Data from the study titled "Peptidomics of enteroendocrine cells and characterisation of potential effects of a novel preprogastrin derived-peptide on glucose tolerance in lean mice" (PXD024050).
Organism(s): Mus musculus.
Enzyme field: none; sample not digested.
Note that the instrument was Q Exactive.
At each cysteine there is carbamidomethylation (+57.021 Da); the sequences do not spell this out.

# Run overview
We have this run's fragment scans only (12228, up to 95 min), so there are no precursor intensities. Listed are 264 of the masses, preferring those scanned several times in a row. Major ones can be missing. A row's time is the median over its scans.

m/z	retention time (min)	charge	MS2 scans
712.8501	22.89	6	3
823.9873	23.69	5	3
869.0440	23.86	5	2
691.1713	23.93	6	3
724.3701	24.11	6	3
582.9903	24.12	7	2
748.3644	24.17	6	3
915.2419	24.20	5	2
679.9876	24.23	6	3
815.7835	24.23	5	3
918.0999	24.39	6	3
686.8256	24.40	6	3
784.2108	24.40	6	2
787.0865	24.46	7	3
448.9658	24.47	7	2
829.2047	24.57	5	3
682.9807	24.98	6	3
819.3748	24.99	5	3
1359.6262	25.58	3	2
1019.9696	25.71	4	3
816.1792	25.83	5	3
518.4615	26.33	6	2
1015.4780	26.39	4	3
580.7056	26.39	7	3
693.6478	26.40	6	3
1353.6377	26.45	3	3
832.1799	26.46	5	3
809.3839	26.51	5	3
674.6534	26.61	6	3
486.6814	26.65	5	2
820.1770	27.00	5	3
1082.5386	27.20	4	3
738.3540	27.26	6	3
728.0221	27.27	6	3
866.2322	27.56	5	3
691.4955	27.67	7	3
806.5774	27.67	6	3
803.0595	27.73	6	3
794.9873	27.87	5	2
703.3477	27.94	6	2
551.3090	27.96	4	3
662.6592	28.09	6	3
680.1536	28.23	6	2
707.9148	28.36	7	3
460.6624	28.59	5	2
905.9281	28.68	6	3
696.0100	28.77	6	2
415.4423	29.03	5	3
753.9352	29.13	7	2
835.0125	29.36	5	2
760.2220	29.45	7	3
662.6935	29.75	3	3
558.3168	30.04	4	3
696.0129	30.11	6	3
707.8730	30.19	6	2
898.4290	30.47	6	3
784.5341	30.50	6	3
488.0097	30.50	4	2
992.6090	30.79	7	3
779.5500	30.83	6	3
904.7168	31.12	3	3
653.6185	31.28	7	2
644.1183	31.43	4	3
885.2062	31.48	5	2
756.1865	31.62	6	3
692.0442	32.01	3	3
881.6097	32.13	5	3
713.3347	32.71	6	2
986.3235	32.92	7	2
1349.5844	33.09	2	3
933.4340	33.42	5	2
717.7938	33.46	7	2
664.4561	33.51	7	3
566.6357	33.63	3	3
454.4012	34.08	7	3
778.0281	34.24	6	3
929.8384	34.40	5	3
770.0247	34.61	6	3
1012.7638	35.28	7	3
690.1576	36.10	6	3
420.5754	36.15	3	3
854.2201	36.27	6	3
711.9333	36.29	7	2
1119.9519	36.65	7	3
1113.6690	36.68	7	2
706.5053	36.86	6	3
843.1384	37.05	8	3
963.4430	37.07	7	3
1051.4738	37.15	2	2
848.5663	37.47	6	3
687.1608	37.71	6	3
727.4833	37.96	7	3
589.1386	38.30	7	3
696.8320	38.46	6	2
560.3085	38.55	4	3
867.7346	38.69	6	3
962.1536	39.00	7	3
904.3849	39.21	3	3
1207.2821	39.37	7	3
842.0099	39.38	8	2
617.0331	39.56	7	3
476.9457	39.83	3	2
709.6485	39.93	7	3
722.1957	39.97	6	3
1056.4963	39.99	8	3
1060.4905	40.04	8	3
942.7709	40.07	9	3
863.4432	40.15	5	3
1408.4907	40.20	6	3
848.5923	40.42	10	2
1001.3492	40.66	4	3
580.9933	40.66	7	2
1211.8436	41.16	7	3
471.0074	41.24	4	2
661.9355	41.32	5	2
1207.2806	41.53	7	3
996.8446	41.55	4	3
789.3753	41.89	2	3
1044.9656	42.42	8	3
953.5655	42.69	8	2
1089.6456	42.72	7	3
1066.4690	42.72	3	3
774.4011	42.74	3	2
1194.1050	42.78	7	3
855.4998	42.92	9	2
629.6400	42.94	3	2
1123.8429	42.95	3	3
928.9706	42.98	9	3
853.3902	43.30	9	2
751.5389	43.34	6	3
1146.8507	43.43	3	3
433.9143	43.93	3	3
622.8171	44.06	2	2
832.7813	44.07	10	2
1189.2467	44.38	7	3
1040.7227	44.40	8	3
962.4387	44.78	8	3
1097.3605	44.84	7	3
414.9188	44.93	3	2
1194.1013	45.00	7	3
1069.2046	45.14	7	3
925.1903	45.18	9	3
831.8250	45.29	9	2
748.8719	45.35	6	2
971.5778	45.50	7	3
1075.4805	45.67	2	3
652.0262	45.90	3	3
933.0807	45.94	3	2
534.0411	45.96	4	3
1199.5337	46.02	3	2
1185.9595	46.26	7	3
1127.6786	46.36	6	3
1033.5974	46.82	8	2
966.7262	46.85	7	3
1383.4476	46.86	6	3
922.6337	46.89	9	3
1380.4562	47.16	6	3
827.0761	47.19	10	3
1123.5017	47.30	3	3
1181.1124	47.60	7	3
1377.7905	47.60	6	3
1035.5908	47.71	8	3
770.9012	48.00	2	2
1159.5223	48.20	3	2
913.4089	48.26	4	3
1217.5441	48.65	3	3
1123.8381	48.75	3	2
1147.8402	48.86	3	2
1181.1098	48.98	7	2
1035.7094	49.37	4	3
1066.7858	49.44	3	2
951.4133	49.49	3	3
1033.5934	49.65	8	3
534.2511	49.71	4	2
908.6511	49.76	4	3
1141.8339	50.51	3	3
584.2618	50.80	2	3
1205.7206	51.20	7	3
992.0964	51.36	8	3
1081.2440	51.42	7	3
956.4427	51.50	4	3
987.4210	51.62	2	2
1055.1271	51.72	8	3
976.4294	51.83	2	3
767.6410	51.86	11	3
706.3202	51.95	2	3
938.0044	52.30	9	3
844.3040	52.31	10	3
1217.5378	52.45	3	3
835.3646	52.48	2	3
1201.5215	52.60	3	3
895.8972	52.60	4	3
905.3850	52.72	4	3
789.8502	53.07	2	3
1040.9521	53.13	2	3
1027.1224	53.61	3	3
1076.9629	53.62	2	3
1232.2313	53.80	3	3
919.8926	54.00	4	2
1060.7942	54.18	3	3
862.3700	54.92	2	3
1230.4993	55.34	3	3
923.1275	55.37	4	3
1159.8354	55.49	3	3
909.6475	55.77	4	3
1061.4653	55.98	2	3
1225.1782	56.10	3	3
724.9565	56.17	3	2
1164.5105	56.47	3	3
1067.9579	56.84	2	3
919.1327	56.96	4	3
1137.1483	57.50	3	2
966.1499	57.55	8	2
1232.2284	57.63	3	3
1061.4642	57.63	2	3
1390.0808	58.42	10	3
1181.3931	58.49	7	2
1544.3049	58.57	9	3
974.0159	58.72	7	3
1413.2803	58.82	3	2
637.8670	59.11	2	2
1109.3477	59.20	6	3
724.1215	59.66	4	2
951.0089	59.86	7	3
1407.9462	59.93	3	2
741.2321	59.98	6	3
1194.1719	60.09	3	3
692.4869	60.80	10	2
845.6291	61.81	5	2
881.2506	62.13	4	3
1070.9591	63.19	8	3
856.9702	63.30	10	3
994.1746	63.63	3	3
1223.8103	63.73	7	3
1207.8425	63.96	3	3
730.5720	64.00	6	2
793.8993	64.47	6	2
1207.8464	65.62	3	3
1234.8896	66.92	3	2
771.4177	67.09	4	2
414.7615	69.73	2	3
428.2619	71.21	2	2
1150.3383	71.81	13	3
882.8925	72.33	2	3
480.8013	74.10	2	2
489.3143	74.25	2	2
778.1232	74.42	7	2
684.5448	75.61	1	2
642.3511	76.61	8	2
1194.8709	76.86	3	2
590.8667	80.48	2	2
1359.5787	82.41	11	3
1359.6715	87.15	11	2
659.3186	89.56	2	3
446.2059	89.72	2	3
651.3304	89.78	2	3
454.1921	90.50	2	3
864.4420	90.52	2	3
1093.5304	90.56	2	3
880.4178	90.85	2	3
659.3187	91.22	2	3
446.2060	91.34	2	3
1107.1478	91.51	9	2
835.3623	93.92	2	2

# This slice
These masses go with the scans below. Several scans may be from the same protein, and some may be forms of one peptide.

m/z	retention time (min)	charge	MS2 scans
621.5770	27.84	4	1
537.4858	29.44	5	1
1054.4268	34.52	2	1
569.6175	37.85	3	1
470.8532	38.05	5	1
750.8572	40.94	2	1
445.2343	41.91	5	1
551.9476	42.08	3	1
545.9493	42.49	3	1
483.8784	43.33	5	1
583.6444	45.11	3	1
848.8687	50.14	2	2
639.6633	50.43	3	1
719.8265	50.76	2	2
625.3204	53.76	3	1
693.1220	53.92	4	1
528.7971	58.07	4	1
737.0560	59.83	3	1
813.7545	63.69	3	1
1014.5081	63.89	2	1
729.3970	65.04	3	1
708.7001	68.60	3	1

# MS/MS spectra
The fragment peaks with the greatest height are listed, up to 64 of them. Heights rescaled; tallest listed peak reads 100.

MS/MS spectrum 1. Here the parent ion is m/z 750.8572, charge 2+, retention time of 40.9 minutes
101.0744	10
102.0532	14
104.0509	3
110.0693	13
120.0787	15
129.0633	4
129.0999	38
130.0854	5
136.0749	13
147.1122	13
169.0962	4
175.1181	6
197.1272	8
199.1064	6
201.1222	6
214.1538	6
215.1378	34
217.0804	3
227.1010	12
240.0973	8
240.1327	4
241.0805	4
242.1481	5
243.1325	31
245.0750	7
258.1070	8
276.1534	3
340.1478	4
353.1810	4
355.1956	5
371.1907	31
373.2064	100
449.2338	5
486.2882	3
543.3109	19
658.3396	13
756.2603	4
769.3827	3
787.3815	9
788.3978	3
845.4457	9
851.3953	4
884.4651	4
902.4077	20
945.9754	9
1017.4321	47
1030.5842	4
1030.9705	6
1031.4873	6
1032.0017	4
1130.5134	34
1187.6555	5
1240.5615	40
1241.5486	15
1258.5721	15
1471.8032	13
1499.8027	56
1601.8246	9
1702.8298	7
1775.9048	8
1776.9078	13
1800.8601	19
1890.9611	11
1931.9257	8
Best match: LEQLDDEDGLPEK
Confidence: 99%
What each peak is: immonium E (102.05), y1-H2O (129.10), y1-NH3 (130.09), y1 (147.11), internal PE-CO (199.11), internal QL-CO (214.15), a2 (215.14), internal DE-CO (217.08), internal PE (227.10), internal EQ-H2O (240.10), internal QL (242.15), b2 (243.13), internal DE (245.08), internal EQ (258.11), y2 (276.15), b3-H2O (353.18), y3-H2O (355.20), b3 (371.19), y3 (373.21), y4 (486.29), y5 (543.31), y6 (658.34), y7 (787.38), y8 (902.41), y9 (1017.43), y10 (1130.51), y11-H2O (1240.56), y11-NH3 (1241.55), y11 (1258.57)

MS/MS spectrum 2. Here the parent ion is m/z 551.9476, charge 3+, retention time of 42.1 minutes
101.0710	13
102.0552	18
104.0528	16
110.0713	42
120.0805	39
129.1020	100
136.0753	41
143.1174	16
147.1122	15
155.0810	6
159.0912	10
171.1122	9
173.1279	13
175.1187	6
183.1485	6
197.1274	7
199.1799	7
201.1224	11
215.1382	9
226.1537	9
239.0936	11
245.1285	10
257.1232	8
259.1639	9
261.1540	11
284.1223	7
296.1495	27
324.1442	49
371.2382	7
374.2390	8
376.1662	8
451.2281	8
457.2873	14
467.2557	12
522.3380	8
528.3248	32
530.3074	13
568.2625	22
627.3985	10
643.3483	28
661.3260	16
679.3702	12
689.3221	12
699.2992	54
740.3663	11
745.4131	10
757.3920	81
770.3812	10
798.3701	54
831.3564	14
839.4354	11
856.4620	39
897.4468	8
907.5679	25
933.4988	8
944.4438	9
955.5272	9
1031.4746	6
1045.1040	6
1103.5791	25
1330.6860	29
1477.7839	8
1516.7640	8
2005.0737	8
Best match: HWPFMVVNDAGRPK
Confidence: 99%
What each peak is: immonium M (104.05), immonium H (110.07), immonium F (120.08), y1-H2O (129.10), y1 (147.11), immonium W (159.09), y2-H2O (226.15), internal PF (245.13), a2 (296.15), b2 (324.14), internal PFM (376.17), y4 (457.29), y5 (528.32), b4 (568.26), y6 (643.35), b5 (699.30), y7-NH3 (740.37), y7 (757.39), a6 (770.38), b6 (798.37), y8-NH3 (839.44), y8 (856.46), b7 (897.45), y9 (955.53), y12 (1330.69), y13 (1516.76)

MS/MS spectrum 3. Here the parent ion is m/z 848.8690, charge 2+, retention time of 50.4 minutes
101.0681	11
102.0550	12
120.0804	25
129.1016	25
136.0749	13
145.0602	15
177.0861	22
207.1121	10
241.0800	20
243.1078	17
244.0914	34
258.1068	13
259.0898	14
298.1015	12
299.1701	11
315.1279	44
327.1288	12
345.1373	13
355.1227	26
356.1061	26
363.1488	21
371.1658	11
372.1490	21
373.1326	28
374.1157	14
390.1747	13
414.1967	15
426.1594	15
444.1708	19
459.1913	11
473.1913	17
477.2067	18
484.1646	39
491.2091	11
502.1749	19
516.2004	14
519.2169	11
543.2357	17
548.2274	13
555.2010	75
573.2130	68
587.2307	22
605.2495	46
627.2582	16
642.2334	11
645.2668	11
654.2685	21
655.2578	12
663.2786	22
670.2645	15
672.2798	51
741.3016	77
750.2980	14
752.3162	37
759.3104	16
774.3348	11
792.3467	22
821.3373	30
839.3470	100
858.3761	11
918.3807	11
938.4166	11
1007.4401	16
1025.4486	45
Best match: EEDQAVSVSFGGQEGSA
Confidence: 99%
What each peak is: a1 (102.06), immonium F (120.08), internal GS (145.06), y2 (177.09), b2-H2O (241.08), internal GGQ (243.11), internal DQ (244.09), internal QE (258.11), b2 (259.09), internal QAV (299.17), internal DQA (315.13), y4-H2O (345.14), internal EDQ-H2O (355.12), b3-H2O (356.11), y4 (363.15), internal GGQE (372.15), internal EDQ (373.13), b3 (374.12), internal FGGQ (390.17), internal DQAV (414.20), internal EDQA (444.17), y5-H2O (473.19), b4-H2O (484.16), y5 (491.21), b4 (502.17), y6 (548.23), b5-H2O (555.20), b5 (573.21), y7 (605.25), b6-H2O (654.27), b6-NH3 (655.26), b6 (672.28), b7-H2O (741.30), y8 (752.32), b7 (759.31), y9-H2O (821.34), y9 (839.35), b8 (858.38), y10 (938.42), y11-H2O (1007.44), y11 (1025.45)

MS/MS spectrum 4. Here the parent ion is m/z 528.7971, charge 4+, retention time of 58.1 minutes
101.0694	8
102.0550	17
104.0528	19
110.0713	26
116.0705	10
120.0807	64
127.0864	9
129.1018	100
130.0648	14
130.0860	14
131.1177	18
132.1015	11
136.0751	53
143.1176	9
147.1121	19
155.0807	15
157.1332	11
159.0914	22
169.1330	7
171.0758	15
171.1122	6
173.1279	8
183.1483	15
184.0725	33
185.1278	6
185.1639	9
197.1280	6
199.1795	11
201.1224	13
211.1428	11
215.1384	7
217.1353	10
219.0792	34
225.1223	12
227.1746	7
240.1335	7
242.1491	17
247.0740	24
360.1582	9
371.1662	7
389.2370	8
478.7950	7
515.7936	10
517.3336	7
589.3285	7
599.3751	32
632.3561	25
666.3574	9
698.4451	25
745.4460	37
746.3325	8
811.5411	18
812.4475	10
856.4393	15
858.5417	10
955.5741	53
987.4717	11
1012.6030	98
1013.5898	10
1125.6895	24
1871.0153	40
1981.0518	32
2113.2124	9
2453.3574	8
Best match: LQLKDEEMIGPILDKLEK
Confidence: 99%
What each peak is: immonium Q (101.07), immonium E (102.06), immonium M (104.05), y1-H2O (129.10), y1-NH3 (130.09), y1 (147.11), b2-NH3 (225.12), b2 (242.15), y3 (389.24), y4 (517.33), y5 (632.36), y6 (745.45), b7 (856.44), y7 (858.54), y8 (955.57), b8 (987.47), y9 (1012.60), y10 (1125.69), y16 (1871.02), y17-H2O (1981.05)

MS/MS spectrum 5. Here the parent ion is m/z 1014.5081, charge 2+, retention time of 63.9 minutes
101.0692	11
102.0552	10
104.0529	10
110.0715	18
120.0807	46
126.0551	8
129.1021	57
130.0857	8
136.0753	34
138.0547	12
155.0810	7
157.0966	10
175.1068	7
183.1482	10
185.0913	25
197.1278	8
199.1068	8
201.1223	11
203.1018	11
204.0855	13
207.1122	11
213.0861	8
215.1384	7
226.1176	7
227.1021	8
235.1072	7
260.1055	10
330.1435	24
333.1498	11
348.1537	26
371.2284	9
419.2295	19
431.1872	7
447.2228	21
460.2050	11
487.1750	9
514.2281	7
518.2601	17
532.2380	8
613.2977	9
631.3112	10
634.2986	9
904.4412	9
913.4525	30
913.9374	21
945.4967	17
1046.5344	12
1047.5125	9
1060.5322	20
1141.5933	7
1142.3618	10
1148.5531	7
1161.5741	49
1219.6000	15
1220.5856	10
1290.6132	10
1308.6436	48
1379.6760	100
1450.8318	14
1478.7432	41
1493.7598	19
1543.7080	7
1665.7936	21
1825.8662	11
Best match: TTPSYVAFTDTERLIGDAA
Confidence: 90%
What each peak is: immonium E (102.06), immonium F (120.08), immonium Y (136.08), a2 (175.11), b2-H2O (185.09), internal TP (199.11), b2 (203.10), internal PSY-H2O (330.14), internal PSY (348.15), internal VAFT (419.23), internal PSYV (447.22), internal PSYVA (518.26), b5-H2O (532.24), b6-H2O (631.31), y17-H2O^2+ (904.44), y17^2+ (913.45), y9 (945.50), y10 (1060.53), y11 (1161.57), y12-H2O (1290.61), y12 (1308.64), y13 (1379.68), y14 (1478.74), y17 (1825.87)

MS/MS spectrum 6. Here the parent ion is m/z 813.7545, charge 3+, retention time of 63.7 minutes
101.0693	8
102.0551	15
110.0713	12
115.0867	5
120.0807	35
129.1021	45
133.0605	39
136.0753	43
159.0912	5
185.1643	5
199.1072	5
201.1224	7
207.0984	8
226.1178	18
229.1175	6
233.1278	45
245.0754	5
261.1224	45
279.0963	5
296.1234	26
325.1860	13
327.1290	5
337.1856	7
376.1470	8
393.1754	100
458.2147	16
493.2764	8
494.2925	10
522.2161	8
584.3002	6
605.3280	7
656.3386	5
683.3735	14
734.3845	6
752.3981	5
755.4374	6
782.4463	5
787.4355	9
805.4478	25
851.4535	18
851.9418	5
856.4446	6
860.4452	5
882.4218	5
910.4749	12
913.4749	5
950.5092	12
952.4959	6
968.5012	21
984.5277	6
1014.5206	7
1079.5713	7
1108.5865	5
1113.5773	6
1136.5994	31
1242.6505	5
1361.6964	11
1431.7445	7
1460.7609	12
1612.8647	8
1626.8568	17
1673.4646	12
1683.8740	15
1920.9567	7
Best match: SKLEFSIYPAPQVSTAVVEPYN
Confidence: 98%
What each peak is: immonium Q (101.07), immonium E (102.06), immonium F (120.08), y1 (133.06), immonium Y (136.08), b2-NH3 (199.11), internal SI (201.12), internal PQ (226.12), internal VE (229.12), internal YP-CO (233.13), internal YP (261.12), y2-NH3 (279.10), y2 (296.12), internal PQV (325.19), y3-NH3 (376.15), y3 (393.18), internal PAPQV (493.28), y4 (522.22), internal PQVSTA (584.30), b5 (605.33), b7-H2O (787.44), b7 (805.45), b16-H2O^2+ (851.45), b16-NH3^2+ (851.94), b16^2+ (860.45), b8-H2O (950.51), b8 (968.50), b10 (1136.60), b12 (1361.70), b13 (1460.76)

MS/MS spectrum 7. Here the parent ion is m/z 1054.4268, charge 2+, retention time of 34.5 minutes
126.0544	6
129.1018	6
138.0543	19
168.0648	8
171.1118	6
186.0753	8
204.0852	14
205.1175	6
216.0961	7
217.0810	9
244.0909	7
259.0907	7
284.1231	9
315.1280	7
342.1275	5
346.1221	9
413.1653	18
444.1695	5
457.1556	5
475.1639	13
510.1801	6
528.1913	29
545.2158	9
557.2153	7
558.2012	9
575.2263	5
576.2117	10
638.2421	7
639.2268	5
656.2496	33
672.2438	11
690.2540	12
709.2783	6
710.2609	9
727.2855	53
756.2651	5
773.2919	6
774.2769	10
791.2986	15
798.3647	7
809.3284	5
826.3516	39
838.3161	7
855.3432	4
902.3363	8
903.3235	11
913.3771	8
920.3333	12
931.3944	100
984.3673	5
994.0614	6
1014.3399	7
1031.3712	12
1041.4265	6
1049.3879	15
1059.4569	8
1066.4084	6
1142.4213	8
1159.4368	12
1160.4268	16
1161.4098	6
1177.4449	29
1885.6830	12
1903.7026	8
Best match: TDEETNTEEQPGEEDQAVS
Confidence: 99%
What each peak is: internal AV (171.11), y2 (205.12), internal TN (216.10), b2 (217.08), internal DQ (244.09), internal EE (259.09), internal PGE (284.12), internal DQA (315.13), b3 (346.12), internal PGEE (413.17), internal EDQA (444.17), b4-H2O (457.16), b4 (475.16), internal PGEED (528.19), b5-H2O (558.20), b5 (576.21), internal PGEEDQ (656.25), b6-H2O (672.24), b6 (690.25), b7-H2O (773.29), b7-NH3 (774.28), b7 (791.30), b8-H2O (902.34), b8-NH3 (903.32), y9-H2O (913.38), b8 (920.33), y9 (931.39), b9-H2O (1031.37), b9 (1049.39), y10 (1059.46), b10-H2O (1159.44), b10-NH3 (1160.43), b10 (1177.44), b17 (1903.70)

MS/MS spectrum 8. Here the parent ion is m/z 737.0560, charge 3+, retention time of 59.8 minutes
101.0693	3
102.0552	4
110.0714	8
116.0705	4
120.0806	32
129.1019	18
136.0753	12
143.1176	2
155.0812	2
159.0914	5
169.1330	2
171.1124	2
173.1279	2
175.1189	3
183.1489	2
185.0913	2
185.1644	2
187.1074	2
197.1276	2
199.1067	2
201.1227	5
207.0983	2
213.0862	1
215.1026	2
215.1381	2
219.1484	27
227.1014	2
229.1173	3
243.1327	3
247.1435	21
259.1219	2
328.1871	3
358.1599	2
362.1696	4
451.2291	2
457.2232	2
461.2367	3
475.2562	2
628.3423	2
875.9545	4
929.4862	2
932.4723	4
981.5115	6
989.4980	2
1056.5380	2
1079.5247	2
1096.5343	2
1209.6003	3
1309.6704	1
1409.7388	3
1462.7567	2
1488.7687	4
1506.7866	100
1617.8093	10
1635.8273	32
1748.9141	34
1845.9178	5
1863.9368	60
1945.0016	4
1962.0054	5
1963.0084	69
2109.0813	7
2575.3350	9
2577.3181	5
Best match: VFVDLEPTVIDEVRTGTYR
Confidence: 99%
What each peak is: immonium E (102.06), immonium F (120.08), immonium Y (136.08), internal PT-CO (171.11), internal TV-CO (173.13), y1 (175.12), internal VD-CO (187.11), internal PT (199.11), internal TV (201.12), internal VD (215.10), internal LE-CO (215.14), a2 (219.15), internal EP (227.10), internal DL (229.12), internal LE (243.13), b2 (247.14), internal VDL (328.19), internal DLE (358.16), internal FVD (362.17), b4 (461.24), internal FVDL (475.26), y16^2+ (932.47), y8 (981.51), y9 (1096.53), y12 (1409.74), y13-H2O (1488.77), y13 (1506.79), y14-H2O (1617.81), y14 (1635.83), y15 (1748.91), y16-H2O (1845.92), y16 (1863.94), y17-H2O (1945.00), y17 (1963.01)

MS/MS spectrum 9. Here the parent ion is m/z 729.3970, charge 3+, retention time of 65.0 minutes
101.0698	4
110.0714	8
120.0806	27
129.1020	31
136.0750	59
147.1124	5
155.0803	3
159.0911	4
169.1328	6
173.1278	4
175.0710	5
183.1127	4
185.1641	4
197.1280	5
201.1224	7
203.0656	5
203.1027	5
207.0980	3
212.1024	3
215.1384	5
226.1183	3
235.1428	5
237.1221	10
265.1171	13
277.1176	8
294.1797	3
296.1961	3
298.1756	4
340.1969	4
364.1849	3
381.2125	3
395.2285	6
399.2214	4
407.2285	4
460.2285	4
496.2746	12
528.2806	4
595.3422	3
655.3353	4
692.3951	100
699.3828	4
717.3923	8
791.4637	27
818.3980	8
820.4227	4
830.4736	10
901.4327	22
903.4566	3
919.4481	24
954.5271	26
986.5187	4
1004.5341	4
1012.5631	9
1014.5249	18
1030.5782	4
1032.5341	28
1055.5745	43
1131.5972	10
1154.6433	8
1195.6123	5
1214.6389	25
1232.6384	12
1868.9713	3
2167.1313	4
Best match: DSPNKLYTLVTYVPVTTFK
Confidence: 99%
What each peak is: immonium F (120.08), y1-H2O (129.10), immonium Y (136.08), y1 (147.11), internal VP-CO (169.13), internal VT-CO (173.13), a2 (175.07), internal VT-H2O (183.11), internal VP (197.13), internal VT (201.12), b2 (203.07), internal TT (203.10), internal PN (212.10), internal TL (215.14), internal YT-CO (237.12), internal YT (265.12), y2 (294.18), internal VPV (296.20), y5^2+ (298.18), internal PNK (340.20), internal VTY (364.18), y3 (395.23), internal PVTT (399.22), b8^2+ (460.23), y4 (496.27), y5 (595.34), b6 (655.34), y6 (692.40), internal PNKLYT (717.39), y7 (791.46), b7 (818.40), b8-H2O (901.43), b8 (919.45), y8 (954.53), a9 (1004.53), b9-H2O (1014.52), b9 (1032.53), y9 (1055.57), b10 (1131.60), y10 (1154.64), b11-H2O (1214.64), b11 (1232.64)

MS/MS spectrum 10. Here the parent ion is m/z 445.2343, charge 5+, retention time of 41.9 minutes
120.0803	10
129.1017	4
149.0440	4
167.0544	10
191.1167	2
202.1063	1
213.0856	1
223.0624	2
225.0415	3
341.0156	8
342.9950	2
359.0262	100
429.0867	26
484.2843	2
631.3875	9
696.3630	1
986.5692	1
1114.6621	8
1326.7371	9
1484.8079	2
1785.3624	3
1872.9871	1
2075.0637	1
Best match: FAMKEMGTPDVRIDTRLNK
Confidence: 90%
What each peak is: immonium F (120.08), y1-H2O (129.10), a2 (191.12), y5 (631.39), y9 (1114.66), y11 (1326.74), y13 (1484.81), y16 (1872.99), y18 (2075.06)

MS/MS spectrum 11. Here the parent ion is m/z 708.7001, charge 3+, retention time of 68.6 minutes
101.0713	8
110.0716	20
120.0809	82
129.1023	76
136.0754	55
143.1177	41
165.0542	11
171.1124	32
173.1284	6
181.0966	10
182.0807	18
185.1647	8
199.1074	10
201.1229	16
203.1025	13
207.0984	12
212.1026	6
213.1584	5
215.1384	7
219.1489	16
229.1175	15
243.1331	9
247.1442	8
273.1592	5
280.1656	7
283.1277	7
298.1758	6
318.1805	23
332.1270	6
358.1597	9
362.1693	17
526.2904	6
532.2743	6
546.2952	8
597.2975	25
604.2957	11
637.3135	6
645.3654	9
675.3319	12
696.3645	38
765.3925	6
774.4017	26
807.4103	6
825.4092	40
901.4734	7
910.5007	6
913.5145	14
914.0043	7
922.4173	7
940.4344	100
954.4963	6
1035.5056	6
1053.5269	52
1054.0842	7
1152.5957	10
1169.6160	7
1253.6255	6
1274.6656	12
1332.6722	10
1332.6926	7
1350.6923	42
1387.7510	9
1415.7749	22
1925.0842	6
Best match: AVFVDLEPTVIDEVRTGTY
Confidence: 99%
What each peak is: immonium F (120.08), immonium Y (136.08), a2 (143.12), b2 (171.11), internal TV-CO (173.13), internal PT-H2O (181.10), y1 (182.08), internal VI-CO (185.16), internal PT (199.11), internal TV (201.12), internal VI (213.16), internal LE-CO (215.14), internal VF-CO (219.15), internal DL (229.12), internal LE (243.13), internal VF (247.14), internal PTV-H2O (280.17), y2 (283.13), internal PTV (298.18), b3 (318.18), internal DLE (358.16), internal FVD (362.17), b5 (532.27), y5 (597.30), b6 (645.37), y6 (696.36), b7 (774.40), y7 (825.41), y8-H2O (922.42), y8 (940.43), b9-H2O (954.50), y9-H2O (1035.51), y9 (1053.53), y10 (1152.60), y11 (1253.63), y12-H2O (1332.67), y12 (1350.69)

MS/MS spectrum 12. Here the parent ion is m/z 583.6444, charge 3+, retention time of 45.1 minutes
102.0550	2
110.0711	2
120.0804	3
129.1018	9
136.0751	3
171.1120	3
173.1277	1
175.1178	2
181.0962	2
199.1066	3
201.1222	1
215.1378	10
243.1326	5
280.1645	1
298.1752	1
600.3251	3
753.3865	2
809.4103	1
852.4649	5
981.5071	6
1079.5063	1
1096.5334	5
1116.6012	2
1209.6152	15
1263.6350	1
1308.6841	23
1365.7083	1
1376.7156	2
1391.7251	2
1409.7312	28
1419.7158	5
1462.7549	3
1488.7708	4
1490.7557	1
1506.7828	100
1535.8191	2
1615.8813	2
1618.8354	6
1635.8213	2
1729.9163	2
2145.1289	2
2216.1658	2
Against scan 8, this peptide measures about 460.23 Da lighter. Shared peaks include scan 8's y1, y8, y9, y12, y13 and y14.
Best match: LEPTVIDEVRTGTYR
Confidence: 99%
What each peak is: immonium E (102.06), immonium Y (136.08), internal PT-CO (171.11), internal TV-CO (173.13), y1 (175.12), internal PT-H2O (181.10), internal PT (199.11), internal TV (201.12), a2 (215.14), b2 (243.13), internal PTV-H2O (280.16), internal PTV (298.18), y14-H2O^2+ (809.41), y7 (852.46), y8 (981.51), y9-NH3 (1079.51), y9 (1096.53), y10 (1209.62), y11 (1308.68), y12-H2O (1391.73), y12 (1409.73), y13-H2O (1488.77), y13 (1506.78), y14 (1635.82)

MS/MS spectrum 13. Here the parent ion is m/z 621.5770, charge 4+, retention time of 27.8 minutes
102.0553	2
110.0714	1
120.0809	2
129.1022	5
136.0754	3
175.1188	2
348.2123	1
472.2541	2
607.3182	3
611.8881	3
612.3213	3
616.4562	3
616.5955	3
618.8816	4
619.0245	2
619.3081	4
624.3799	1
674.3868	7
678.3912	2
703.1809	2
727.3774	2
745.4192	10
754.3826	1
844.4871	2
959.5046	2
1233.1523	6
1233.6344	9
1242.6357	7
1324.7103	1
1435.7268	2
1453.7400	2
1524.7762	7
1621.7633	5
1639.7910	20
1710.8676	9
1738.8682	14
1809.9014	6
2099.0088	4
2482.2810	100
Best match: EERRPSPKESKEADVATVRLGE
Confidence: 90%
What each peak is: a1 (102.06), y6 (674.39), b12^2+ (727.38), y7 (745.42), b13-NH3^2+ (754.38), y8 (844.49), y9 (959.50), b11 (1324.71), b12-H2O (1435.73), b12 (1453.74), b13 (1524.78), b14-H2O (1621.76), b14 (1639.79), a15 (1710.87), b15 (1738.87), b16 (1809.90)

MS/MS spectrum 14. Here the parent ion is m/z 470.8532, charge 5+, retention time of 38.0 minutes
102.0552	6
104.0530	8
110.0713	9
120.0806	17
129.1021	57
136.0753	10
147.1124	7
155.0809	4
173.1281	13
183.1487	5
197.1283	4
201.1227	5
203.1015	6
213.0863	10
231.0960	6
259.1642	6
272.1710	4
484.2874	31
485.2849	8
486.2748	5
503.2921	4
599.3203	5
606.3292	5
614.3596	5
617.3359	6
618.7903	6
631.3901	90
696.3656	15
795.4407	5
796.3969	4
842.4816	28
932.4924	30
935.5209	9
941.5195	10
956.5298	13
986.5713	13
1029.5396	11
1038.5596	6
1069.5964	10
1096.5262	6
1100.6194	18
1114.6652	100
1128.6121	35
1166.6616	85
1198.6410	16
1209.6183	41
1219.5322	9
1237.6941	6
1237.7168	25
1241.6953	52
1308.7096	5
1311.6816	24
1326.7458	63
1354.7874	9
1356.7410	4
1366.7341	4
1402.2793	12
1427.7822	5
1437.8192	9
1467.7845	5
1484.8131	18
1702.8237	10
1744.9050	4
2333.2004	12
Compared with scan 10, the neutral mass is about 128.09 Da heavier. Shared peaks include scan 10's y5, y9, y11 and y13.
Best match: KFAMKEMGTPDVRIDTRLNK
Confidence: 90%
What each peak is: immonium E (102.06), immonium M (104.05), immonium F (120.08), y1-H2O (129.10), y1 (147.11), internal DVRI (484.29), internal TRLN (485.28), y5-NH3 (614.36), b11^2+ (618.79), y5 (631.39), internal PDVRID (696.37), y9 (1114.67), y11 (1326.75), y12 (1427.78), y13-NH3 (1467.78), y13 (1484.81), b15-NH3 (1702.82), y15 (1744.91)

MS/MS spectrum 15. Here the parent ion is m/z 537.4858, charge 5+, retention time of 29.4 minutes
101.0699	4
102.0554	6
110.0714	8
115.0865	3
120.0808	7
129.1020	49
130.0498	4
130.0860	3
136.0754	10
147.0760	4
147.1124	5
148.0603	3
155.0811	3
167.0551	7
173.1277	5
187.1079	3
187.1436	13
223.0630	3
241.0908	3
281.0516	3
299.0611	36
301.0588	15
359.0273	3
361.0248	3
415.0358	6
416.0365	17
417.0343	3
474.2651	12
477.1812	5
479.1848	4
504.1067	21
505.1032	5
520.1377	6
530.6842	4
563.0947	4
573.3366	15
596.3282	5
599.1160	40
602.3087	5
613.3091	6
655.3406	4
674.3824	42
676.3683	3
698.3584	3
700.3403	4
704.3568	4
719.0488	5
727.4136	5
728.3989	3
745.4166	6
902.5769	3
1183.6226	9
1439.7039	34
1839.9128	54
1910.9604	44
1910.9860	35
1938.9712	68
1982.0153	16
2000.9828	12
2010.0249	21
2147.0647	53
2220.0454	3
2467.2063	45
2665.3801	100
Against scan 13, this peptide measures about 200.11 Da heavier. Recurring here: that scan's y6 and y7. Moved by the same mass: that scan's b14 to 1839.91 (b16 here), b15 to 1938.97 (b17 here), b16 to 2010.02 (b18 here).
Best match: LSEERRPSPKESKEADVATVRLGE
Confidence: 90%
What each peak is: immonium E (102.06), y1-H2O (130.05), y1 (148.06), a2 (173.13), y4 (474.27), y5 (573.34), b11^2+ (655.34), y6 (674.38), b19^3+ (704.36), y7-H2O (727.41), y7-NH3 (728.40), y7 (745.42), b21^2+ (1183.62), b16 (1839.91), a17 (1910.99), b17 (1938.97), a18 (1982.02), b18 (2010.02)

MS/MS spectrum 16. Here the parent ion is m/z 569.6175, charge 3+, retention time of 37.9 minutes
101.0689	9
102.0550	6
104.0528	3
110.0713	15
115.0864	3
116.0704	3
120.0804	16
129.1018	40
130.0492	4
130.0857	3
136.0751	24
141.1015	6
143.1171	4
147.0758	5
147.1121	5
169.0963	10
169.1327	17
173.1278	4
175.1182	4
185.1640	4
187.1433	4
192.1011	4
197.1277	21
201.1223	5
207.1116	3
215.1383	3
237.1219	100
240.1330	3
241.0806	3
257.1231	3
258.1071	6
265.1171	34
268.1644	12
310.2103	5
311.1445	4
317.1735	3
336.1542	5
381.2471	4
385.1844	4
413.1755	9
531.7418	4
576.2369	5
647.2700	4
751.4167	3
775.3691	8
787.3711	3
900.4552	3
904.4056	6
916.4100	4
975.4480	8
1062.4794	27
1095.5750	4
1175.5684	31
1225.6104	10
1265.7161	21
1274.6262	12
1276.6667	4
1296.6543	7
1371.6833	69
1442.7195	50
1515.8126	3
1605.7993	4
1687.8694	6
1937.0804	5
Best match: TYAPVISAEKAYHEQ
Confidence: 99%
What each peak is: immonium Q (101.07), immonium E (102.06), immonium H (110.07), y1-NH3 (130.05), immonium Y (136.08), internal AP-CO (141.10), y1 (147.08), internal AP (169.10), internal PV-CO (169.13), internal IS-CO (173.13), internal PV (197.13), internal IS (201.12), a2 (237.12), y2-H2O (258.11), b2 (265.12), internal APV (268.16), internal PVI (310.21), b3 (336.15), internal APVI (381.25), y3 (413.18), y9^2+ (531.74), y4 (576.24), y5 (647.27), y6 (775.37), y7 (904.41), y8 (975.45), y9 (1062.48), y10 (1175.57), y11 (1274.63), y12 (1371.68), y13 (1442.72)

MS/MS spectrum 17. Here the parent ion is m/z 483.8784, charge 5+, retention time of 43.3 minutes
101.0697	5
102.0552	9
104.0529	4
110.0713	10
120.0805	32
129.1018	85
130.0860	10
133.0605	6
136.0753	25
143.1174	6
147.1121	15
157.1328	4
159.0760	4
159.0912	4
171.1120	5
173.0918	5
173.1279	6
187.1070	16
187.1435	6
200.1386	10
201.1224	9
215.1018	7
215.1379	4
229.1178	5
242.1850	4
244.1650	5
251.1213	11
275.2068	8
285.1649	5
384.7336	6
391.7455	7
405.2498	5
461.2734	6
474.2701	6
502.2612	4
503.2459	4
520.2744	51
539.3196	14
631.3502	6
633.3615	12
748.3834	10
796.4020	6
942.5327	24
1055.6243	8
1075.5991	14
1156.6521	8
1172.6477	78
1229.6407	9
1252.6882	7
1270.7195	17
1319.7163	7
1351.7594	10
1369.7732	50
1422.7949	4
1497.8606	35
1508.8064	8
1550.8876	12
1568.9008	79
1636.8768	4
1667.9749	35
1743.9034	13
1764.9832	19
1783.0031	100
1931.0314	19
Best match: KLYDIDVAKVNTLIRPDGEKK
Confidence: 99%
What each peak is: immonium E (102.06), y1-H2O (129.10), y1-NH3 (130.09), immonium Y (136.08), internal VA-CO (143.12), y1 (147.11), internal VA (171.11), internal DV-CO (187.11), internal TL-CO (187.14), internal AK (200.14), internal DI-CO (201.12), internal DV (215.10), internal TL (215.14), internal DI (229.12), b2 (242.19), y2 (275.21), b3 (405.25), y4 (461.27), b4-H2O (502.26), b4-NH3 (503.25), b4 (520.27), b5 (633.36), b6 (748.38), y8 (942.53), y9 (1055.62), y10 (1156.65), y11-H2O (1252.69), y11 (1270.72), y12-H2O (1351.76), y12 (1369.77), y13 (1497.86), y14-H2O (1550.89), y14 (1568.90), y15 (1667.97), y16-H2O (1764.98), y16 (1783.00)

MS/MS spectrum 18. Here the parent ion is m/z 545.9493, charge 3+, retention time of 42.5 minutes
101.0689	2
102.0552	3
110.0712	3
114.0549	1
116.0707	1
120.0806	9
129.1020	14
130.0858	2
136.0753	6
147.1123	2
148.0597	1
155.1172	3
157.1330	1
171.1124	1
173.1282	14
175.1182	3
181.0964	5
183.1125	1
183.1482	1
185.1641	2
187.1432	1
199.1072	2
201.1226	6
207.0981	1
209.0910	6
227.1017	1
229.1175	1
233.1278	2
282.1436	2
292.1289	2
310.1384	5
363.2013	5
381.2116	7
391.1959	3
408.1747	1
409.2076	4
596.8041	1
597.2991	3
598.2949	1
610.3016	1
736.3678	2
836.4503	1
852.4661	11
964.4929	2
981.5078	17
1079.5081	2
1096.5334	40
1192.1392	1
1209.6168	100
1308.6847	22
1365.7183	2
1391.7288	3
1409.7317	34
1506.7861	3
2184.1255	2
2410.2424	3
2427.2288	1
Against scan 12, the neutral mass is about 113.09 Da lighter. Shared peaks include that scan's y1, y7, y8, y9, y10, y11, y12 and y13.
Best match: EPTVIDEVRTGTYR
Confidence: 99%
What each peak is: a1 (102.06), immonium Y (136.08), internal TV-CO (173.13), y1 (175.12), internal TV-H2O (183.11), a2 (199.11), internal TV (201.12), b2-H2O (209.09), b2 (227.10), internal ID (229.12), b3-H2O (310.14), b4-H2O (409.21), y10-NH3^2+ (596.80), y5 (597.30), y6-NH3 (736.37), y7 (852.47), y8 (981.51), y9-NH3 (1079.51), y9 (1096.53), y10 (1209.62), y11 (1308.68), y12-H2O (1391.73), y12 (1409.73), y13 (1506.79)

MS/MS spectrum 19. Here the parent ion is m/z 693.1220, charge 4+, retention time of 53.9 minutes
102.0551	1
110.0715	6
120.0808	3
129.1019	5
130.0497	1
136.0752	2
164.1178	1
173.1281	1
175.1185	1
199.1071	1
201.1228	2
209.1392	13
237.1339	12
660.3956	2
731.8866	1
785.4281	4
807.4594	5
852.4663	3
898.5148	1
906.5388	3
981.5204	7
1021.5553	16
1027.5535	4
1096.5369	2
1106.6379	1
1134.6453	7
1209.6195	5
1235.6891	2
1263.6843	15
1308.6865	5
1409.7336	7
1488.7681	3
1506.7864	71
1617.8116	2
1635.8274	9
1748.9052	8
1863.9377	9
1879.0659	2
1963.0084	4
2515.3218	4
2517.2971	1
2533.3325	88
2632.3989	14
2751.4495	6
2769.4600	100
Compared with scan 8, this peptide measures about 560.31 Da heavier. The peaks in common include that scan's y1, y9, y12, y13, y14, y15, y16 and y17. Shifted by that mass: that scan's b2 to 807.46 (b7 here), b4 to 1021.56 (b9 here).
Best match: HVPRAVFVDLEPTVIDEVRTGTYR
Confidence: 99%
What each peak is: immonium E (102.06), immonium H (110.07), immonium F (120.08), immonium Y (136.08), internal TV-CO (173.13), y1 (175.12), internal PT (199.11), internal TV (201.12), a2 (209.14), b2 (237.13), b6 (660.40), b7 (807.46), y7 (852.47), b9 (1021.56), y9 (1096.54), a10 (1106.64), b10 (1134.65), y10 (1209.62), a11 (1235.69), b11 (1263.68), y11 (1308.69), y12 (1409.73), y13-H2O (1488.77), y13 (1506.79), y14-H2O (1617.81), y14 (1635.83), y15 (1748.91), y16 (1863.94), y17 (1963.01), y22-H2O (2515.32), y22 (2533.33), y23 (2632.40), p (2769.46)

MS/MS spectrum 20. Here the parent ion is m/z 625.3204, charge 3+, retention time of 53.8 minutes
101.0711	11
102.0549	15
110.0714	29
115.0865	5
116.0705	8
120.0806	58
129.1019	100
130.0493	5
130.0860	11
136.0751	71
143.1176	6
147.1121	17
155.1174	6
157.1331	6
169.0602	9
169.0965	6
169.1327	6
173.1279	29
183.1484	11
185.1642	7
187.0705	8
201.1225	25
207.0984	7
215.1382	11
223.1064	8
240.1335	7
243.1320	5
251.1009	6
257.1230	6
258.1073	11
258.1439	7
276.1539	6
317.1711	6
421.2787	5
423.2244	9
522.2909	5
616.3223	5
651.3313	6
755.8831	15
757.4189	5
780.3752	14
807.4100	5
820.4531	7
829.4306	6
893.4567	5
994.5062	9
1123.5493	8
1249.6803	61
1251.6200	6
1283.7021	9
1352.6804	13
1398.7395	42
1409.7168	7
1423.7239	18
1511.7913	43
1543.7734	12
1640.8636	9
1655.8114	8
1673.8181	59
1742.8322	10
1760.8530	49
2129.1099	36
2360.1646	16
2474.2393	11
Best match: LSYSATKETLEEVFEK
Confidence: 99%
What each peak is: immonium E (102.05), immonium F (120.08), y1-H2O (129.10), y1-NH3 (130.09), immonium Y (136.08), y1 (147.11), a2 (173.13), b2 (201.12), internal TL (215.14), internal SY-CO (223.11), internal LE (243.13), internal SY (251.10), y2-H2O (258.14), y2 (276.15), y3 (423.22), y4 (522.29), y5 (651.33), y13^2+ (755.88), y6 (780.38), y7 (893.46), y8 (994.51), y9 (1123.55), y12 (1423.72), y14-H2O (1655.81), y14 (1673.82), y15-H2O (1742.83), y15 (1760.85)

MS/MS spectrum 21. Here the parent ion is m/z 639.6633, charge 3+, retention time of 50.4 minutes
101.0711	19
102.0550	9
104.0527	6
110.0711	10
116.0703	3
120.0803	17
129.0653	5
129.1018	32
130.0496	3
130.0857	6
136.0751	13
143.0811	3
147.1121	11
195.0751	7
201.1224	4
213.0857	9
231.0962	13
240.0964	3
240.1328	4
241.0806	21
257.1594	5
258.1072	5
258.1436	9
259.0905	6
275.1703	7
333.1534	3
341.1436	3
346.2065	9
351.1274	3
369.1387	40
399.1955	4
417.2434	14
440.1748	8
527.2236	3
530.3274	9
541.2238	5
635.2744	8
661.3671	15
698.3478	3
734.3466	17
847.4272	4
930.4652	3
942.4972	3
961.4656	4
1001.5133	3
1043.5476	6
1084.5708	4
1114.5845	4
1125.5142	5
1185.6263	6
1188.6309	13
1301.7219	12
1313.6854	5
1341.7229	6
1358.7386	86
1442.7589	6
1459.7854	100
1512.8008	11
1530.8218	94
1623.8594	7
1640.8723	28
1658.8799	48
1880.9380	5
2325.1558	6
Best match: EEQATGLEREIMIAAQK
Confidence: 99%
What each peak is: immonium Q (101.07), a1 (102.06), immonium M (104.05), y1-H2O (129.10), y1-NH3 (130.09), internal AA (143.08), y1 (147.11), a2 (231.10), internal EQ-H2O (240.10), b2-H2O (241.08), y2-H2O (257.16), internal EQ (258.11), y2-NH3 (258.14), b2 (259.09), y2 (275.17), y3 (346.21), b3-H2O (369.14), y4 (417.24), b4-H2O (440.17), y5 (530.33), b5-H2O (541.22), y6 (661.37), b10-H2O (1125.51), y10 (1188.63), y11 (1301.72), y12-NH3 (1341.72), y12 (1358.74), y13-NH3 (1442.76), y13 (1459.79), y14-H2O (1512.80), y14 (1530.82), y15-H2O (1640.87), y15 (1658.88)

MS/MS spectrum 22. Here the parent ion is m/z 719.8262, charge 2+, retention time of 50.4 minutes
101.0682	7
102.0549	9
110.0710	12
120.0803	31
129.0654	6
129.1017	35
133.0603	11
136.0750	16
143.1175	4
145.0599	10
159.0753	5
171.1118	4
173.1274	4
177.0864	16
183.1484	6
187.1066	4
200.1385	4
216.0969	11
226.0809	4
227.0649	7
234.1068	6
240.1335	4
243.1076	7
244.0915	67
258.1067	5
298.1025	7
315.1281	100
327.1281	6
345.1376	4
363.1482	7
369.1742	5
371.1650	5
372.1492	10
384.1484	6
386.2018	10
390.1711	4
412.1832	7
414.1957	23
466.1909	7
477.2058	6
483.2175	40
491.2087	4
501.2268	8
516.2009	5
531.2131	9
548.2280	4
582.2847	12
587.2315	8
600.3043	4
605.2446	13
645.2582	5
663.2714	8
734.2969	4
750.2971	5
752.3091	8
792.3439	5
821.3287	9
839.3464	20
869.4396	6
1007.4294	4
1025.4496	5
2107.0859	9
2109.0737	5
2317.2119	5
Relative to scan 3, the neutral mass is about 258.09 Da lighter. Shared peaks include scan 3's y2, y4, y5, y6, y7, y8, y9 and y11. Shifted by that mass: scan 3's b4 to 244.09 (b2 here), b5 to 315.13 (b3 here), b6 to 414.20 (b4 here), b7 to 501.23 (b5 here).
Best match: DQAVSVSFGGQEGSA
Confidence: 99%
What each peak is: immonium E (102.05), immonium F (120.08), internal AV-CO (143.12), internal GS (145.06), y2-H2O (159.08), internal AV (171.11), y2 (177.09), internal VS (187.11), a2 (216.10), b2-H2O (226.08), b2-NH3 (227.06), y3 (234.11), internal GGQ (243.11), b2 (244.09), internal QE (258.11), b3-NH3 (298.10), b3 (315.13), y4-H2O (345.14), y4 (363.15), internal GGQE (372.15), a4 (386.20), b4 (414.20), b5-H2O (483.22), y5 (491.21), b5 (501.23), y6 (548.23), b6-H2O (582.28), y7-H2O (587.23), y7 (605.24), y8-H2O (734.30), y8 (752.31), y9-H2O (821.33), y9 (839.35), y11-H2O (1007.43), y11 (1025.45)

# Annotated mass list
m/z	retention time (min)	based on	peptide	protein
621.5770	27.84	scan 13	EERRPSPKESKEADVATVRLGE	Chgb
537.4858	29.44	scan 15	LSEERRPSPKESKEADVATVRLGE	Chgb
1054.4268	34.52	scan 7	TDEETNTEEQPGEEDQAVS	Defa22 (or a close relative)
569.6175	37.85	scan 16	TYAPVISAEKAYHEQ	Tuba1a (or a close relative)
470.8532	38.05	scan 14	KFAMKEMGTPDVRIDTRLNK	Rpl31
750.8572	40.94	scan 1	LEQLDDEDGLPEK	Sfpq
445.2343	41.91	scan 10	FAMKEMGTPDVRIDTRLNK	Rpl31
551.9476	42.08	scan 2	HWPFMVVNDAGRPK	Hspa8
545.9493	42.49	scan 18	EPTVIDEVRTGTYR	Tuba1a (or a close relative)
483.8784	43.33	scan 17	KLYDIDVAKVNTLIRPDGEKK	Rpl23a
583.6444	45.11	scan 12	LEPTVIDEVRTGTYR	Tuba1a (or a close relative)
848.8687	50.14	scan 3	EEDQAVSVSFGGQEGSA	Defa22
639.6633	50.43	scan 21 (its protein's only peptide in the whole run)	EEQATGLEREIMIAAQK	Cox5b (rests on one peptide)
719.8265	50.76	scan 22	DQAVSVSFGGQEGSA	Defa22 (or a close relative)
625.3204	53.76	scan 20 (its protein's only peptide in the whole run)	LSYSATKETLEEVFEK	Ncl (rests on one peptide)
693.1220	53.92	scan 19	HVPRAVFVDLEPTVIDEVRTGTYR	Tuba1a (or a close relative)
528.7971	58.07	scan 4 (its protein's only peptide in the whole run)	LQLKDEEMIGPILDKLEK	Ola1 (rests on one peptide)
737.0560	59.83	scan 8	VFVDLEPTVIDEVRTGTYR	Tuba1a (or a close relative)
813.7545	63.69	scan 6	SKLEFSIYPAPQVSTAVVEPYN	Tuba1a (or a close relative)
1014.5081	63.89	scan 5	TTPSYVAFTDTERLIGDAA	Hspa8 (or a close relative)
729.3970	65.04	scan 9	DSPNKLYTLVTYVPVTTFK	Rpl31
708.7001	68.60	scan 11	AVFVDLEPTVIDEVRTGTY	Tuba1a (or a close relative)

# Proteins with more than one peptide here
- Scans 2 and 5: 2 peptides of Heat shock cognate 71 kDa protein (Hspa8, P63017). These scans cover residues 37-55 and 89-102 of its 646 residues. 1 of the peptides could also come from a close relative.
- Scans 3, 7 and 22: 3 peptides of Alpha-defensin 22 (Defa22, Q8C1N8). These scans cover residues 25-53 of its 93 residues. 2 of the peptides could also come from a close relative.
- Scans 6, 8, 11, 12, 16, 18 and 19: 7 peptides of Tubulin alpha-1A chain (Tuba1a, P68369). These scans cover residues 61-84, 165-186 and 271-285 of its 451 residues. Each could also come from a close relative.
- Scans 9, 10 and 14: 3 peptides of Large ribosomal subunit protein eL31 (Rpl31, P62900). These scans cover residues 51-70 and 97-115 of its 125 residues.
- Scans 13 and 15: 2 peptides of Secretogranin-1 (Chgb, P16014). These scans cover residues 307-330 of its 677 residues.